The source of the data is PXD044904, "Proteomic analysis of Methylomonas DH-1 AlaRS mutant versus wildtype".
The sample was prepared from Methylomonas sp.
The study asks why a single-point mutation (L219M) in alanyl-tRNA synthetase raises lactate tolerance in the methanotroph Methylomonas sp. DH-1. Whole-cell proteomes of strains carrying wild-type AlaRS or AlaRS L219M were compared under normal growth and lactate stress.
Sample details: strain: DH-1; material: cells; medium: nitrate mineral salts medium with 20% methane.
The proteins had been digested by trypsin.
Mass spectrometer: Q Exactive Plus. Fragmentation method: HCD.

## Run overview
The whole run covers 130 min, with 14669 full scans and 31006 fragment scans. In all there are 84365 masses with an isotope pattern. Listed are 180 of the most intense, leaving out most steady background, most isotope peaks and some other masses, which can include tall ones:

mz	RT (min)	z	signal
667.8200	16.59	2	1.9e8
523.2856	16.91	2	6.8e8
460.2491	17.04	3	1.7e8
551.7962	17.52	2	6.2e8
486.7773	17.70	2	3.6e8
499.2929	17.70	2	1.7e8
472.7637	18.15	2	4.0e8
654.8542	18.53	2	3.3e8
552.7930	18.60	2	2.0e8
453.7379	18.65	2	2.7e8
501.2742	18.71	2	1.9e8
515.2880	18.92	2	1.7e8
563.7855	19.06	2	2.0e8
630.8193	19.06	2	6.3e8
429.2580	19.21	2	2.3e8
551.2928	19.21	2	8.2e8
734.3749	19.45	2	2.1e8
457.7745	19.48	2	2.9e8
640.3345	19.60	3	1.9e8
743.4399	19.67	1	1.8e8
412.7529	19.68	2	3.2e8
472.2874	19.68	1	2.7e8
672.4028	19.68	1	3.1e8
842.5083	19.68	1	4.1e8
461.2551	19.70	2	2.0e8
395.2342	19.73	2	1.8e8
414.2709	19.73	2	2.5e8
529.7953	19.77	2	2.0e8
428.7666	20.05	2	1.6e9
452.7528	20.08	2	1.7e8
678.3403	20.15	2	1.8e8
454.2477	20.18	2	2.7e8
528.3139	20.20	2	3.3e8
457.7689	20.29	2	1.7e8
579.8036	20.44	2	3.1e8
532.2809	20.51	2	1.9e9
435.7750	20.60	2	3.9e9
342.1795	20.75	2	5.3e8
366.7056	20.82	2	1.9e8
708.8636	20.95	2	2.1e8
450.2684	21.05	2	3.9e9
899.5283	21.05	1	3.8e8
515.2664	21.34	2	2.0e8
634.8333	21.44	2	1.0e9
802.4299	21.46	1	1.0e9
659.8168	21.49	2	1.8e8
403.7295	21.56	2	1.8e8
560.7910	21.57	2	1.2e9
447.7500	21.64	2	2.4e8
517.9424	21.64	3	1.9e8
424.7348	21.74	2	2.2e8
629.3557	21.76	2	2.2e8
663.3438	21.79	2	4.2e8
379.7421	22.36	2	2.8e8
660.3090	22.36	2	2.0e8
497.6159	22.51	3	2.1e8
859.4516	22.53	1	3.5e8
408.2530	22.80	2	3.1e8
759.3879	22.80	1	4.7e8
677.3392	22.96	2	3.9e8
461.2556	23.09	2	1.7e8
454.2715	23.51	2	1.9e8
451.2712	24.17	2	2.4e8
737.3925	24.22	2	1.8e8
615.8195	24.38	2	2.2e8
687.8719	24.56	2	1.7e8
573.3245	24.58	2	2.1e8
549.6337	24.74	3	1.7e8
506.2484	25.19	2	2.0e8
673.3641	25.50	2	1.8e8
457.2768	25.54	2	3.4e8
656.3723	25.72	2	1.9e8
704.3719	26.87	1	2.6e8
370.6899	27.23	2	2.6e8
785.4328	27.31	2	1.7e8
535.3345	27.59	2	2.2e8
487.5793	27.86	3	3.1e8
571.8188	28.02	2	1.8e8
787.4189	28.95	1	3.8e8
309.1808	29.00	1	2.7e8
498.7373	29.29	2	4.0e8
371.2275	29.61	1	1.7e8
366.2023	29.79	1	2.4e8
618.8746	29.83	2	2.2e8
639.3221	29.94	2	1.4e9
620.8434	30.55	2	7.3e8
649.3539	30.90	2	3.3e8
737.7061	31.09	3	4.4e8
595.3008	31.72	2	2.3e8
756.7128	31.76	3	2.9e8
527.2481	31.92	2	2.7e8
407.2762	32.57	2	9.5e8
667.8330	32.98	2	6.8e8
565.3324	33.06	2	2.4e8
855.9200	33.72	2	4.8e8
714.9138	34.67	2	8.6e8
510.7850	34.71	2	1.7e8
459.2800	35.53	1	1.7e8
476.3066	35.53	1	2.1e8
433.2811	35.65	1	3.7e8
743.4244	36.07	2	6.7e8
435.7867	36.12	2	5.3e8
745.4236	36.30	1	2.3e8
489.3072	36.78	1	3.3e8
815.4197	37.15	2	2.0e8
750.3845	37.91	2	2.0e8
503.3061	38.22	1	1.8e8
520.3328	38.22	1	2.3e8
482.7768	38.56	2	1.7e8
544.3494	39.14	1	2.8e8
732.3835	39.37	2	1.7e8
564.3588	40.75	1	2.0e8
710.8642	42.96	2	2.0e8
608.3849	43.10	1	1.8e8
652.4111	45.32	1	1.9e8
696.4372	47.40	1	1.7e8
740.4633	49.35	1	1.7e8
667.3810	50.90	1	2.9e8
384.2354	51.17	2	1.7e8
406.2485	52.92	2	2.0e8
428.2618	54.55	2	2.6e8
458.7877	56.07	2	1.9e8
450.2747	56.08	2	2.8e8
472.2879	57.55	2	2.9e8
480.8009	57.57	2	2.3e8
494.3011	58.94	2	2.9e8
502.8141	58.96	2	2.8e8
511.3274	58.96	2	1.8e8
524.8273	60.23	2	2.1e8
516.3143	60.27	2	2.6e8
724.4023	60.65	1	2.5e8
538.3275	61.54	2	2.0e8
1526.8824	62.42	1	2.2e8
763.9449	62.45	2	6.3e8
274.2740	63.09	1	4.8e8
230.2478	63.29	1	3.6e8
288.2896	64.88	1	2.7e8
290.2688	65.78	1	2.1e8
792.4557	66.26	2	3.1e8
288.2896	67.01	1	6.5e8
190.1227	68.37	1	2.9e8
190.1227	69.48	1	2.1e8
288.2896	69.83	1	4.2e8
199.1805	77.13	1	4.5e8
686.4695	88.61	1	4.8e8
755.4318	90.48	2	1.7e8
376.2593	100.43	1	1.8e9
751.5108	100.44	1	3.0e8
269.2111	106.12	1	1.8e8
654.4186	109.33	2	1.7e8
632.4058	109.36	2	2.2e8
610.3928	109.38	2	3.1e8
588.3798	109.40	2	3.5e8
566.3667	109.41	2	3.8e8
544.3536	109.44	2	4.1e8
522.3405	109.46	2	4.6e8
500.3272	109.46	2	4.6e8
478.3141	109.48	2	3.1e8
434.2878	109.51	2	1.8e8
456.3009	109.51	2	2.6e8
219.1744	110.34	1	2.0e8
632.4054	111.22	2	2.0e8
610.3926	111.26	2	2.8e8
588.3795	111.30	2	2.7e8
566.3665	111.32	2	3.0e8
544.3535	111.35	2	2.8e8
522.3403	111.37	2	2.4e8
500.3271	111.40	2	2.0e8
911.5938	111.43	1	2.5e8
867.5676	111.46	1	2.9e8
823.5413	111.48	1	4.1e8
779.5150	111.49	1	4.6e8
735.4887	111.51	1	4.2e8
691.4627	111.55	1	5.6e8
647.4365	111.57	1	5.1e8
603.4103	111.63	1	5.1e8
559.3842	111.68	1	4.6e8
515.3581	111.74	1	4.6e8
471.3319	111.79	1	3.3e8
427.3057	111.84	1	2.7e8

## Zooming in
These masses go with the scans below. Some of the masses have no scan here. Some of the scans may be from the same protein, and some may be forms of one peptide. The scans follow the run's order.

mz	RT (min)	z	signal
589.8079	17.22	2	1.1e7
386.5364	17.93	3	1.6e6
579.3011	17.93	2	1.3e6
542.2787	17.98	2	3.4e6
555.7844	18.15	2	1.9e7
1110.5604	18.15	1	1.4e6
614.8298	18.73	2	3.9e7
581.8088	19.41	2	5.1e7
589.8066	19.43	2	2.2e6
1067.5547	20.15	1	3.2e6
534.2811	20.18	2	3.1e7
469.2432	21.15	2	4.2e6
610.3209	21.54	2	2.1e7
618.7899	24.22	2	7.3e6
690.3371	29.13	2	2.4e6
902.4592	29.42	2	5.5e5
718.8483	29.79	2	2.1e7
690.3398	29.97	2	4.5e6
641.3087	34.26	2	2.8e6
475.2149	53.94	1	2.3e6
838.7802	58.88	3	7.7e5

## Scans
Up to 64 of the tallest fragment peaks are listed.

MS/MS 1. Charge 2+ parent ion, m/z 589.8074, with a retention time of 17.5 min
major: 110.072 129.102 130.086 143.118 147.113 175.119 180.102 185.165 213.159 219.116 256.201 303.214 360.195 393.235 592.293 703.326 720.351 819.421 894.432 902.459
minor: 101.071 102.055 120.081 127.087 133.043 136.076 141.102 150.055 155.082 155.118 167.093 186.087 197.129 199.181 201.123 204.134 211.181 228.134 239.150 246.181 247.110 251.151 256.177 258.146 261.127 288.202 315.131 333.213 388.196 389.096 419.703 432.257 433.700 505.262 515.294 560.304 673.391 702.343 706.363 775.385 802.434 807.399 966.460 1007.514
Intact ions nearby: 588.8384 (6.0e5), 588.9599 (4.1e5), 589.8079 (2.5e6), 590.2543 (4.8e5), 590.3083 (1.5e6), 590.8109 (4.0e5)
Leading candidate: VLM(+15.99)VQSGDSVK
Reliability: very high, 99%
Peak identities:
101.07 → immonium Q
129.10 → y1-H2O
130.09 → y1-NH3
147.11 → y1
185.17 → a2
213.16 → b2
246.18 → y2
333.21 → y3
360.20 → b3
505.26 → y5
592.29 → y6
702.34 → y7-H2O
703.33 → y7-NH3
720.35 → y7
819.42 → y8
902.46 → y9-CH4SO
966.46 → y9

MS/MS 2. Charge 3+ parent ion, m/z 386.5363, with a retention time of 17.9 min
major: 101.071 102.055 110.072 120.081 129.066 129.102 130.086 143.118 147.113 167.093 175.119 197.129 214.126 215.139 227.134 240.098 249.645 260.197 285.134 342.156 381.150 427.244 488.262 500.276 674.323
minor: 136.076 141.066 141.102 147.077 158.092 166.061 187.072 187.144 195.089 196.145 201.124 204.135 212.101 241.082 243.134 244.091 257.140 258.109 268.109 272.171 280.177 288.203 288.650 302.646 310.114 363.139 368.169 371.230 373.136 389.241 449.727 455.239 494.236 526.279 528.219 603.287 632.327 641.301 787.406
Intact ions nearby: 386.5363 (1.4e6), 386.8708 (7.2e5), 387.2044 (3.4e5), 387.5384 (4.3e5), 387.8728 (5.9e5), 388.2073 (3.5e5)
Leading candidate: FHGIADQEIK
Reliability: very high, 99%
Peak identities:
101.07 → immonium Q
102.06 → immonium E
110.07 → immonium H
120.08 → immonium F
129.10 → y1-H2O
130.09 → y1-NH3
147.11 → y1
257.14 → a2
260.20 → y2
285.13 → b2
342.16 → b3
371.23 → y3-H2O
373.14 → DQE internal
389.24 → y3
427.24 → a4
455.24 → b4
500.28 → y4-NH3
526.28 → b5
632.33 → y5
641.30 → b6

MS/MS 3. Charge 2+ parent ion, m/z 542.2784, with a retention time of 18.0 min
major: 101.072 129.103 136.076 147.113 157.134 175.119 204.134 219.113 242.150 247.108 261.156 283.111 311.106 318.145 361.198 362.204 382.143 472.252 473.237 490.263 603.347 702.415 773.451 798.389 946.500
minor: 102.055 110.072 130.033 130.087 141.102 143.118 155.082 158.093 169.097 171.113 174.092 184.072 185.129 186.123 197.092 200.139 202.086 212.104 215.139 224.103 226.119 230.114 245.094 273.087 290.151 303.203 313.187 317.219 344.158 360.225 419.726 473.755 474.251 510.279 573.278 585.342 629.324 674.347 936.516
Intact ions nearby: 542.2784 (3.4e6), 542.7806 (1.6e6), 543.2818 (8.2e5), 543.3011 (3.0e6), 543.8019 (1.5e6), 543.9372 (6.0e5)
Leading candidate: M(+15.99)YAVIQTGGK
Reliability: very high, 99%
Peak identities:
101.07 → immonium Q
129.10 → y1-H2O
130.09 → y1-NH3
136.08 → immonium Y
143.12 → AV-CO internal
147.11 → y1
171.11 → AV internal
186.12 → y2-H2O
204.13 → y2
212.10 → QT-H2O internal
230.11 → QT internal
242.15 → IQ internal
247.11 → b2-CH4SO
261.16 → y3
283.11 → a2
311.11 → b2
318.15 → b3-CH4SO
344.16 → QTGG internal
362.20 → y4
382.14 → b3
472.25 → y5-H2O
473.24 → y5-NH3
490.26 → y5
510.28 → precursor-CH4SO++
585.34 → y6-H2O
603.35 → y6
702.42 → y7
773.45 → y8
936.52 → y9

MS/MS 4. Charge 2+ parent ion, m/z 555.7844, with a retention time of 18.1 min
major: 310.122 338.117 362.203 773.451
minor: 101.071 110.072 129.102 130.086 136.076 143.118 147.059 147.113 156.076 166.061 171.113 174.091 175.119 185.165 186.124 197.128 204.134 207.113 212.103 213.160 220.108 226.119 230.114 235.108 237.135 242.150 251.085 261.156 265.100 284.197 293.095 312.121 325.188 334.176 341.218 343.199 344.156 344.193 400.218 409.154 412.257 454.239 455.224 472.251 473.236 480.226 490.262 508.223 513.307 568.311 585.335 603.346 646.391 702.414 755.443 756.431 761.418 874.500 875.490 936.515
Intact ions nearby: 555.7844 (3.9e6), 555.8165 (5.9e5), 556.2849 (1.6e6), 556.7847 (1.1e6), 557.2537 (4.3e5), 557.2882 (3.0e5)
Relative to scan 3, the neutral mass is about 27.01 Da heavier. Shared peaks include scan 3's y2, y3, y4, y5, y6, y7, y8 and y9. Shifted by that mass: scan 3's b2 to 338.12, b3 to 409.15.
Leading candidate: (+43.01)-MYAVIQTGGK
Reliability: high, 90%
Peak identities:
101.07 → immonium Q
129.10 → y1-H2O
130.09 → y1-NH3
136.08 → immonium Y
143.12 → AV-CO internal
147.06 → a1
147.11 → y1
171.11 → AV internal
185.17 → VI-CO internal
186.12 → y2-H2O
204.13 → y2
207.11 → YA-CO internal
212.10 → QT-H2O internal
213.16 → VI internal
230.11 → QT internal
235.11 → YA internal
242.15 → IQ internal
261.16 → y3
284.20 → AVI internal
310.12 → a2
334.18 → YAV internal
338.12 → b2
341.22 → VIQ internal
343.20 → y7-NH3++
344.16 → QTGG internal
344.19 → y4-H2O
362.20 → y4
400.22 → IQTG internal
409.15 → b3
412.26 → AVIQ internal
472.25 → y5-H2O
473.24 → y5-NH3
480.23 → a4
490.26 → y5
508.22 → b4
585.34 → y6-H2O
603.35 → y6
702.41 → y7
755.44 → y8-H2O
756.43 → y8-NH3
773.45 → y8
936.52 → y9

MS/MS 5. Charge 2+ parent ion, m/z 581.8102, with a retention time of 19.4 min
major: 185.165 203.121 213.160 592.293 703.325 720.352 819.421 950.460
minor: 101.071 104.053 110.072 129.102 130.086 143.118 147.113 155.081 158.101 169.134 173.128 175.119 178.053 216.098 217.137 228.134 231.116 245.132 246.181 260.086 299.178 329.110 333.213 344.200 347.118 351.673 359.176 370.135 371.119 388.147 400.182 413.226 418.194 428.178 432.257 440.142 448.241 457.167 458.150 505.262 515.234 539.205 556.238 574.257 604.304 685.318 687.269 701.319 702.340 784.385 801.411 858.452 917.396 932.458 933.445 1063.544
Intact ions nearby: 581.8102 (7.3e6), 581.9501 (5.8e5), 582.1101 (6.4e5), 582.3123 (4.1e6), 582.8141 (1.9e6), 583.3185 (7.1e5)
Against scan 1, this peptide measures about 15.99 Da lighter. Recurring here: that scan's b2, y1, y2, y3, y5, y6, y7 and y8. Moved by the same mass: that scan's b3 to 344.20, y9 to 950.46.
Leading candidate: VLMVQSGDSVK
Reliability: very high, 99%
Peak identities:
101.07 → immonium Q
104.05 → immonium M
129.10 → y1-H2O
130.09 → y1-NH3
147.11 → y1
185.17 → a2
203.12 → MV-CO internal
213.16 → b2
216.10 → QS internal
217.14 → LM-CO internal
228.13 → VQ internal
231.12 → MV internal
245.13 → LM internal
246.18 → y2
260.09 → SGD internal
333.21 → y3
344.20 → b3
347.12 → SGDS internal
351.67 → y7-H2O++
359.18 → MVQ internal
388.15 → QSGD internal
448.24 → y4
505.26 → y5
592.29 → y6
702.34 → y7-H2O
703.33 → y7-NH3
720.35 → y7
801.41 → y8-H2O
819.42 → y8
932.46 → y9-H2O
950.46 → y9
1063.54 → y10

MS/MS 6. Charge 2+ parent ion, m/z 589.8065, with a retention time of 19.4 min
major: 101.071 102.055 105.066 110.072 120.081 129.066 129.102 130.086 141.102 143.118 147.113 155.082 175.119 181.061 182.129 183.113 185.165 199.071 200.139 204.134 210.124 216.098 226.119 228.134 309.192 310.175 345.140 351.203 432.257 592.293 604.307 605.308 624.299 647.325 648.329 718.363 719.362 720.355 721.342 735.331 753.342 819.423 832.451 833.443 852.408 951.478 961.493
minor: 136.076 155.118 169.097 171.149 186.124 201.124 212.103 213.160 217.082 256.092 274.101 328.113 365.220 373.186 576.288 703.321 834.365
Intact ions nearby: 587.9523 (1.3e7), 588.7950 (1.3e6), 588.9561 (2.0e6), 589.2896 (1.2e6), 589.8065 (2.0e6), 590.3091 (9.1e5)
Same precursor as scan 1, but 2 min later. Shared peaks include scan 1's b2, y1, y6, y7 and y8.
Leading candidate: VLM(+15.99)VQSGDSVK
Reliability: high, 90%
Peak identities:
101.07 → immonium Q
129.10 → y1-H2O
130.09 → y1-NH3
147.11 → y1
185.17 → a2
213.16 → b2
592.29 → y6
703.32 → y7-NH3
720.36 → y7
819.42 → y8

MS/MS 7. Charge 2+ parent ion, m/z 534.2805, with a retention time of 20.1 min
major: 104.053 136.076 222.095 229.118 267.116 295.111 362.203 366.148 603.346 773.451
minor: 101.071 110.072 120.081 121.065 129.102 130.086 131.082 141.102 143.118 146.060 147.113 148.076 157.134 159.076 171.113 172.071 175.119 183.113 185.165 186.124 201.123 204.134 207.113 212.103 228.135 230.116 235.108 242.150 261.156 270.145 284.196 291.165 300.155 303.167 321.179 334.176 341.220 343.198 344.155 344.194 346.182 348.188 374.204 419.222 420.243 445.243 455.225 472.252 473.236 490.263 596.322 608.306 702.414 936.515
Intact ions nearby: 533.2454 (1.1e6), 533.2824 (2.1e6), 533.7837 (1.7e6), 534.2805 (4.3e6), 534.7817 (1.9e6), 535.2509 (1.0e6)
Relative to scan 3, the neutral mass is about 16.00 Da lighter. Shared peaks include that scan's y2, y3, y4, y5, y6, y7, y8 and y9. Moved by the same mass: that scan's b2 to 295.11, b3 to 366.15.
Leading candidate: MYAVIQTGGK
Reliability: very high, 99%
Peak identities:
101.07 → immonium Q
104.05 → immonium M
129.10 → y1-H2O
130.09 → y1-NH3
131.08 → TG-CO internal
136.08 → immonium Y
143.12 → AV-CO internal
147.11 → y1
159.08 → TG internal
171.11 → AV internal
186.12 → y2-H2O
204.13 → y2
207.11 → YA-CO internal
235.11 → YA internal
242.15 → IQ internal
261.16 → y3
267.12 → a2
284.20 → AVI internal
295.11 → b2
334.18 → YAV internal
341.22 → VIQ internal
343.20 → y7-NH3++
344.16 → QTGG internal
344.19 → y4-H2O
362.20 → y4
366.15 → b3
472.25 → y5-H2O
473.24 → y5-NH3
490.26 → y5
603.35 → y6
702.41 → y7
773.45 → y8
936.52 → y9

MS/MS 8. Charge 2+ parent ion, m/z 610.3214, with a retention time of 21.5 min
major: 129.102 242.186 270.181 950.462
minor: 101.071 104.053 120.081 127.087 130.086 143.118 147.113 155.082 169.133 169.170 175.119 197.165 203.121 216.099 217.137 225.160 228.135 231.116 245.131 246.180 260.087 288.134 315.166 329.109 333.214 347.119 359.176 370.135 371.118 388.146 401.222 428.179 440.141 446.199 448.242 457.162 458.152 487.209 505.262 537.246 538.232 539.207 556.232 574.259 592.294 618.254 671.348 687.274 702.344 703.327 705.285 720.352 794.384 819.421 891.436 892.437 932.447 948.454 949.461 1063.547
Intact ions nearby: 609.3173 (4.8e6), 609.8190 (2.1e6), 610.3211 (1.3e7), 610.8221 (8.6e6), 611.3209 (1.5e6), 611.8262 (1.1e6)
Relative to scan 5, the neutral mass is about 57.02 Da heavier. Shared peaks include scan 5's y3, y4, y5, y6, y7, y8, y9 and y10. Shifted by that mass: that scan's b2 to 270.18, b3 to 401.22.
Leading candidate: (+57.02)-VLMVQSGDSVK
Reliability: high, 85%
Next best: anything else (very low, 15%)
Peak identities:
101.07 → immonium Q
104.05 → immonium M
129.10 → a1
130.09 → y1-NH3
147.11 → y1
203.12 → MV-CO internal
216.10 → QS internal
217.14 → LM-CO internal
228.14 → VQ internal
231.12 → MV internal
242.19 → a2
245.13 → LM internal
246.18 → y2
260.09 → SGD internal
270.18 → b2
288.13 → y6-NH3++
315.17 → VQS internal
333.21 → y3
347.12 → SGDS internal
359.18 → MVQ internal
388.15 → QSGD internal
401.22 → b3
448.24 → y4
505.26 → y5
592.29 → y6
702.34 → y7-H2O
703.33 → y7-NH3
720.35 → y7
819.42 → y8
932.45 → y9-H2O
950.46 → y9
1063.55 → y10

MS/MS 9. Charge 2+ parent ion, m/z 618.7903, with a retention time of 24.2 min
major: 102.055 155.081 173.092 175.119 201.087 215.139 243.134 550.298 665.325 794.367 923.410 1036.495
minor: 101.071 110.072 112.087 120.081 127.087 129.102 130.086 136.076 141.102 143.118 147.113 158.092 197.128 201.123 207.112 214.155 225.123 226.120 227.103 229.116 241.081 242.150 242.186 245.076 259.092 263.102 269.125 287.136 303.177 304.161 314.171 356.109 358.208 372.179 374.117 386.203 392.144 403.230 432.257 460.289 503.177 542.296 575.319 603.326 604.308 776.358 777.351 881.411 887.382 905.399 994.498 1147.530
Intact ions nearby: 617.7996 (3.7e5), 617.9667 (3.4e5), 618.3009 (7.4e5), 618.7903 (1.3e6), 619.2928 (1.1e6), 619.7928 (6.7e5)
Leading candidate: AEIEDEFVER
Reliability: moderate, 75%
Next best: anything else (very low, 25%)
Peak identities:
102.06 → immonium E
112.09 → immonium R-NH3
120.08 → immonium F
158.09 → y1-NH3
173.09 → a2
175.12 → y1
201.09 → b2
201.12 → VE-CO internal
215.14 → EI-CO internal
225.12 → EI-H2O internal
229.12 → VE internal
243.13 → EI internal
245.08 → ED internal
287.14 → y2-NH3
304.16 → y2
314.17 → b3
356.11 → EDE-H2O internal
372.18 → EIE internal
374.12 → EDE internal
386.20 → y3-NH3
392.14 → DEF internal
403.23 → y3
550.30 → y4
776.36 → y6-H2O
794.37 → y6
905.40 → y7-H2O
923.41 → y7
1036.50 → y8
1147.53 → y9-H2O

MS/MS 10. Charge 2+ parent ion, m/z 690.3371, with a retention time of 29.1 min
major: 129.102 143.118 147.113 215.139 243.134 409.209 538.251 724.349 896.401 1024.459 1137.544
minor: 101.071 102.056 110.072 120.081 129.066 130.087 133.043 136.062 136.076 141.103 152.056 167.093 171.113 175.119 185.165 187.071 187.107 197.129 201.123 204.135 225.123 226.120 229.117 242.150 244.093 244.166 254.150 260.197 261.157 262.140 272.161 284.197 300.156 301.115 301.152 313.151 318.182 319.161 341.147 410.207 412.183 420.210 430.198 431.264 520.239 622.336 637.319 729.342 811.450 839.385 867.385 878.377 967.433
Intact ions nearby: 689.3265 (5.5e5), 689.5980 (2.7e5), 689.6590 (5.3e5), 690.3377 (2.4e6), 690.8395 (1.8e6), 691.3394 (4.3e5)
Leading candidate: LELGAGDSVEFDK
Reliability: very high, 99%
Peak identities:
101.07 → GA-CO internal
102.06 → immonium E
120.08 → immonium F
129.07 → GA internal
129.10 → y1-H2O
130.09 → y1-NH3
143.12 → LG-CO internal
147.11 → y1
171.11 → LG internal
187.11 → SV internal
201.12 → VE-CO internal
215.14 → a2
225.12 → b2-H2O
229.12 → VE internal
242.15 → LGA internal
243.13 → b2
244.09 → AGD internal
262.14 → y2
300.16 → ELG internal
301.12 → GAGD internal
409.21 → y3
520.24 → y4-H2O
538.25 → y4
637.32 → y5
724.35 → y6
839.39 → y7
896.40 → y8
967.43 → y9
1024.46 → y10
1137.54 → y11

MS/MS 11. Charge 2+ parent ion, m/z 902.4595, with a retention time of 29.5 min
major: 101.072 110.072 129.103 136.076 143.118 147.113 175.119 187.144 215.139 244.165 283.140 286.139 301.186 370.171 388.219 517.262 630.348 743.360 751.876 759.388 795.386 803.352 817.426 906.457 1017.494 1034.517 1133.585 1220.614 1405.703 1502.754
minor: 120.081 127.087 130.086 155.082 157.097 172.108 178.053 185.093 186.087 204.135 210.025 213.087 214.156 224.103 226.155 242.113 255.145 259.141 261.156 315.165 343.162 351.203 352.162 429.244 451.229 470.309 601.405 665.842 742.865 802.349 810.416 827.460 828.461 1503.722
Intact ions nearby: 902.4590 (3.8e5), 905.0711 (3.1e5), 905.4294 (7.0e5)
Leading candidate: TLSPGQSVQFEIESGPK
Reliability: very high, 99%
Peak identities:
101.07 → immonium Q
120.08 → immonium F
127.09 → PG-CO internal
129.10 → y1-H2O
130.09 → y1-NH3
147.11 → y1
155.08 → PG internal
157.10 → SP-CO internal
185.09 → SP internal
186.09 → GQ internal
187.14 → a2
215.14 → b2
224.10 → SPG-H2O internal
226.16 → y2-H2O
242.11 → SPG internal
244.17 → y2
283.14 → PGQ internal
301.19 → y3
315.17 → QSV internal
370.17 → SPGQ internal
388.22 → y4
517.26 → y5
630.35 → y6
665.84 → y12-H2O++
742.87 → y14-H2O++
743.36 → y14-NH3++
751.88 → y14++
759.39 → y7
795.39 → y15++
906.46 → y8
1017.49 → y9-NH3
1034.52 → y9
1133.59 → y10
1220.61 → y11
1405.70 → y13
1502.75 → y14
1503.72 → b14

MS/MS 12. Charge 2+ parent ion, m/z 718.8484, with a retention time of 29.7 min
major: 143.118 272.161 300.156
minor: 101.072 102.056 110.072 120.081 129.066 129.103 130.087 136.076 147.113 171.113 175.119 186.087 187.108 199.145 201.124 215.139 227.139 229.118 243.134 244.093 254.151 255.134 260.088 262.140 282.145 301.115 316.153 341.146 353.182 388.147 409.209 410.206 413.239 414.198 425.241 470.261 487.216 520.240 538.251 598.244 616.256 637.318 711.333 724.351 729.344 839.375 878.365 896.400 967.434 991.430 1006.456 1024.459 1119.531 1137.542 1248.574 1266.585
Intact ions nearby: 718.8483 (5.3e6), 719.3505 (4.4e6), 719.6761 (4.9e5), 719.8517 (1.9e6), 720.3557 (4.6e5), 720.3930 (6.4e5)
Against scan 10, this peptide measures about 57.02 Da heavier. The peaks in common include that scan's y4, y5, y6, y7, y8, y9, y10 and y11. Moved by the same mass: that scan's b2 to 300.16.
Leading candidate: (+57.02)-LELGAGDSVEFDK
Reliability: moderate, 80%
Next best: anything else (very low, 20%)
Peak identities:
101.07 → GA-CO internal
102.06 → immonium E
120.08 → immonium F
129.07 → GA internal
129.10 → y1-H2O
130.09 → y1-NH3
143.12 → a1
147.11 → y1
171.11 → b1
186.09 → GAG internal
187.11 → SV internal
201.12 → VE-CO internal
215.14 → EL-CO internal
229.12 → VE internal
243.13 → EL internal
244.09 → AGD internal
260.09 → GDS internal
262.14 → y2
272.16 → a2
282.15 → b2-H2O
300.16 → b2
301.12 → GAGD internal
316.15 → SVE internal
409.21 → y3
413.24 → b3
470.26 → b4
520.24 → y4-H2O
538.25 → y4
637.32 → y5
724.35 → y6
839.38 → y7
896.40 → y8
967.43 → y9
1006.46 → y10-H2O
1024.46 → y10
1119.53 → y11-H2O
1137.54 → y11
1248.57 → y12-H2O
1266.59 → y12

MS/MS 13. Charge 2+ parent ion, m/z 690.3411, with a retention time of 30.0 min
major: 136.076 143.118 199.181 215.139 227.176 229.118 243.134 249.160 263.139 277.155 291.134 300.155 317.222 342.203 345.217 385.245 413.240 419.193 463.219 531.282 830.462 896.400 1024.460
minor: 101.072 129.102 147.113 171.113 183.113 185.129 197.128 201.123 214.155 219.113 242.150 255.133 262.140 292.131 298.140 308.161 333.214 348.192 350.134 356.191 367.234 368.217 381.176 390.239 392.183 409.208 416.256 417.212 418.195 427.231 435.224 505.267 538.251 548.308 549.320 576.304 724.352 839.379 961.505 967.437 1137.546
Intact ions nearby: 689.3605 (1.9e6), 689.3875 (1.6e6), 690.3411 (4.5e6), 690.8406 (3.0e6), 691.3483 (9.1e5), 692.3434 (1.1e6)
The same precursor as scan 10. Recurring here: that scan's y3, y4, y6, y7, y8, y9, y10 and y11.
Leading candidate: LELGAGDSVEFDK
Reliability: very high, 99%
Peak identities:
129.10 → y1-H2O
147.11 → y1
215.14 → a2
242.15 → LGA internal
243.13 → b2
262.14 → y2
300.16 → ELG internal
385.25 → a4
392.18 → y3-NH3
409.21 → y3
413.24 → b4
463.22 → SVEF internal
538.25 → y4
724.35 → y6
839.38 → y7
896.40 → y8
967.44 → y9
1024.46 → y10
1137.55 → y11

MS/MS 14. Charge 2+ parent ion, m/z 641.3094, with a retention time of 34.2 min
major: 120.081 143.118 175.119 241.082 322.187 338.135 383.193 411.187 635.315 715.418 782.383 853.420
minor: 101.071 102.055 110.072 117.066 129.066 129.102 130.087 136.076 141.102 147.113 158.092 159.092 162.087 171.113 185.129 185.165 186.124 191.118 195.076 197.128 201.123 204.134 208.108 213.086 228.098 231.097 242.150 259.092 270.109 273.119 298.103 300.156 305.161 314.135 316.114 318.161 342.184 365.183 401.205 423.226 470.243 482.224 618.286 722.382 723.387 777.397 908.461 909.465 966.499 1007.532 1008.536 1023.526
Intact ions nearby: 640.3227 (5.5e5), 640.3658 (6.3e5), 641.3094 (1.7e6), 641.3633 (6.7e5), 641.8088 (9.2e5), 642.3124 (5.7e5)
Leading candidate: EEGIAFPTDFR
Reliability: very high, 99%
Peak identities:
102.06 → a1
120.08 → immonium F
143.12 → GI-CO internal
158.09 → y1-NH3
171.11 → GI internal
175.12 → y1
185.13 → IA internal
231.10 → a2
241.08 → b2-H2O
242.15 → GIA internal
259.09 → b2
298.10 → b3-H2O
300.16 → EGI internal
305.16 → y2-NH3
314.14 → PTD internal
316.11 → b3
318.16 → y5++
322.19 → y2
411.19 → b4-H2O
482.22 → b5-H2O
618.29 → y5-NH3
635.32 → y5
782.38 → y6
853.42 → y7
966.50 → y8
1023.53 → y9

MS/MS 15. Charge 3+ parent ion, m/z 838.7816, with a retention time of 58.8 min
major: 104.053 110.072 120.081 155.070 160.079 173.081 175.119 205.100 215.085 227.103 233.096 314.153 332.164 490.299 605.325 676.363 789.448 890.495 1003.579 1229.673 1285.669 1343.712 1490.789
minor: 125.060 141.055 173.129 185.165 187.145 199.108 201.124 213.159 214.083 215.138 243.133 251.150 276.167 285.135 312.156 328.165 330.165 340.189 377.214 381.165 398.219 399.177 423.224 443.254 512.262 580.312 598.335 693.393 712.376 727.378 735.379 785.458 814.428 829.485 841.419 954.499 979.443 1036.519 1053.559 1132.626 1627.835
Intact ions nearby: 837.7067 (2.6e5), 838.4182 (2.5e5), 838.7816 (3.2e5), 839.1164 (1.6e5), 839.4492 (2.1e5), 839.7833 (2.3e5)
Leading candidate: MTVLESILHFNPELTLADLTTR
Reliability: very high, 99%
Peak identities:
104.05 → immonium M
110.07 → immonium H
120.08 → immonium F
173.13 → TV-CO internal
175.12 → y1
185.17 → VL-CO internal
187.15 → LT-CO internal
199.11 → PE-CO internal
201.12 → TV internal
205.10 → a2
213.16 → VL internal
215.09 → b2-H2O
215.14 → LT internal
227.10 → PE internal
233.10 → b2
243.13 → LE internal
251.15 → LH internal
276.17 → y2
285.14 → HF internal
312.16 → LES-H2O internal
314.15 → b3-H2O
330.17 → LES internal
332.16 → b3
340.19 → PEL internal
377.21 → y3
398.22 → LHF internal
399.18 → HFN internal
443.25 → TVLE internal
490.30 → y4
512.26 → LHFN internal
605.33 → y5
676.36 → y6
789.45 → y7
814.43 → y14++
890.50 → y8
1003.58 → y9
1132.63 → y10
1229.67 → y11
1285.67 → b11
1343.71 → y12
1490.79 → y13
1627.84 → y14

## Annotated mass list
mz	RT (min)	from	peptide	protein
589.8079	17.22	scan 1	VLM(+15.99)VQSGDSVK	rplU
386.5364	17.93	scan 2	FHGIADQEIK	lysS
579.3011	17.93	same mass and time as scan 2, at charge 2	FHGIADQEIK	lysS
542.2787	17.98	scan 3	M(+15.99)YAVIQTGGK	rplU
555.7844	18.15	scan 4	(+43.01)-MYAVIQTGGK	rplU
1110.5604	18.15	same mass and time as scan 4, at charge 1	(+43.01)-MYAVIQTGGK	rplU
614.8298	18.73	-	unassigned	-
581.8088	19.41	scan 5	VLMVQSGDSVK	rplU
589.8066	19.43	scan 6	VLM(+15.99)VQSGDSVK	rplU
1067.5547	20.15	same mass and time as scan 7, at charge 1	MYAVIQTGGK	rplU
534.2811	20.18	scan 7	MYAVIQTGGK	rplU
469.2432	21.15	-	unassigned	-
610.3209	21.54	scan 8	(+57.02)-VLMVQSGDSVK	rplU
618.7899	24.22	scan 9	AEIEDEFVER (uncertain)	-
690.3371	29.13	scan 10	LELGAGDSVEFDK	rplU
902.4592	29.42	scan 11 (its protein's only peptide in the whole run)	TLSPGQSVQFEIESGPK	Cold shock domain protein CspD (A0A291IEX8) (rests on one peptide)
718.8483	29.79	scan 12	(+57.02)-LELGAGDSVEFDK (uncertain)	rplU, if the peptide is right
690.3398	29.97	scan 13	LELGAGDSVEFDK	rplU
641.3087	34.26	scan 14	EEGIAFPTDFR	lysS
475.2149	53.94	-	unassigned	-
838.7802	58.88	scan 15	MTVLESILHFNPELTLADLTTR	lysS

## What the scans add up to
- Scans 1, 3, 4, 5, 6, 7, 8, 10 and 13: 3 peptides of Large ribosomal subunit protein bL21 (rplU, A0A177NC16, Methylomonas koyamae). These scans cover residues 1-10 and 25-48 of its 103 residues. Scan 12 may belong here too.
- Scans 2, 14 and 15: 3 peptides of Lysine--tRNA ligase (lysS, A0ABY2CWV2, Methylomonas methanica). These scans cover residues 24-34, 150-159 and 320-341 of its 498 residues.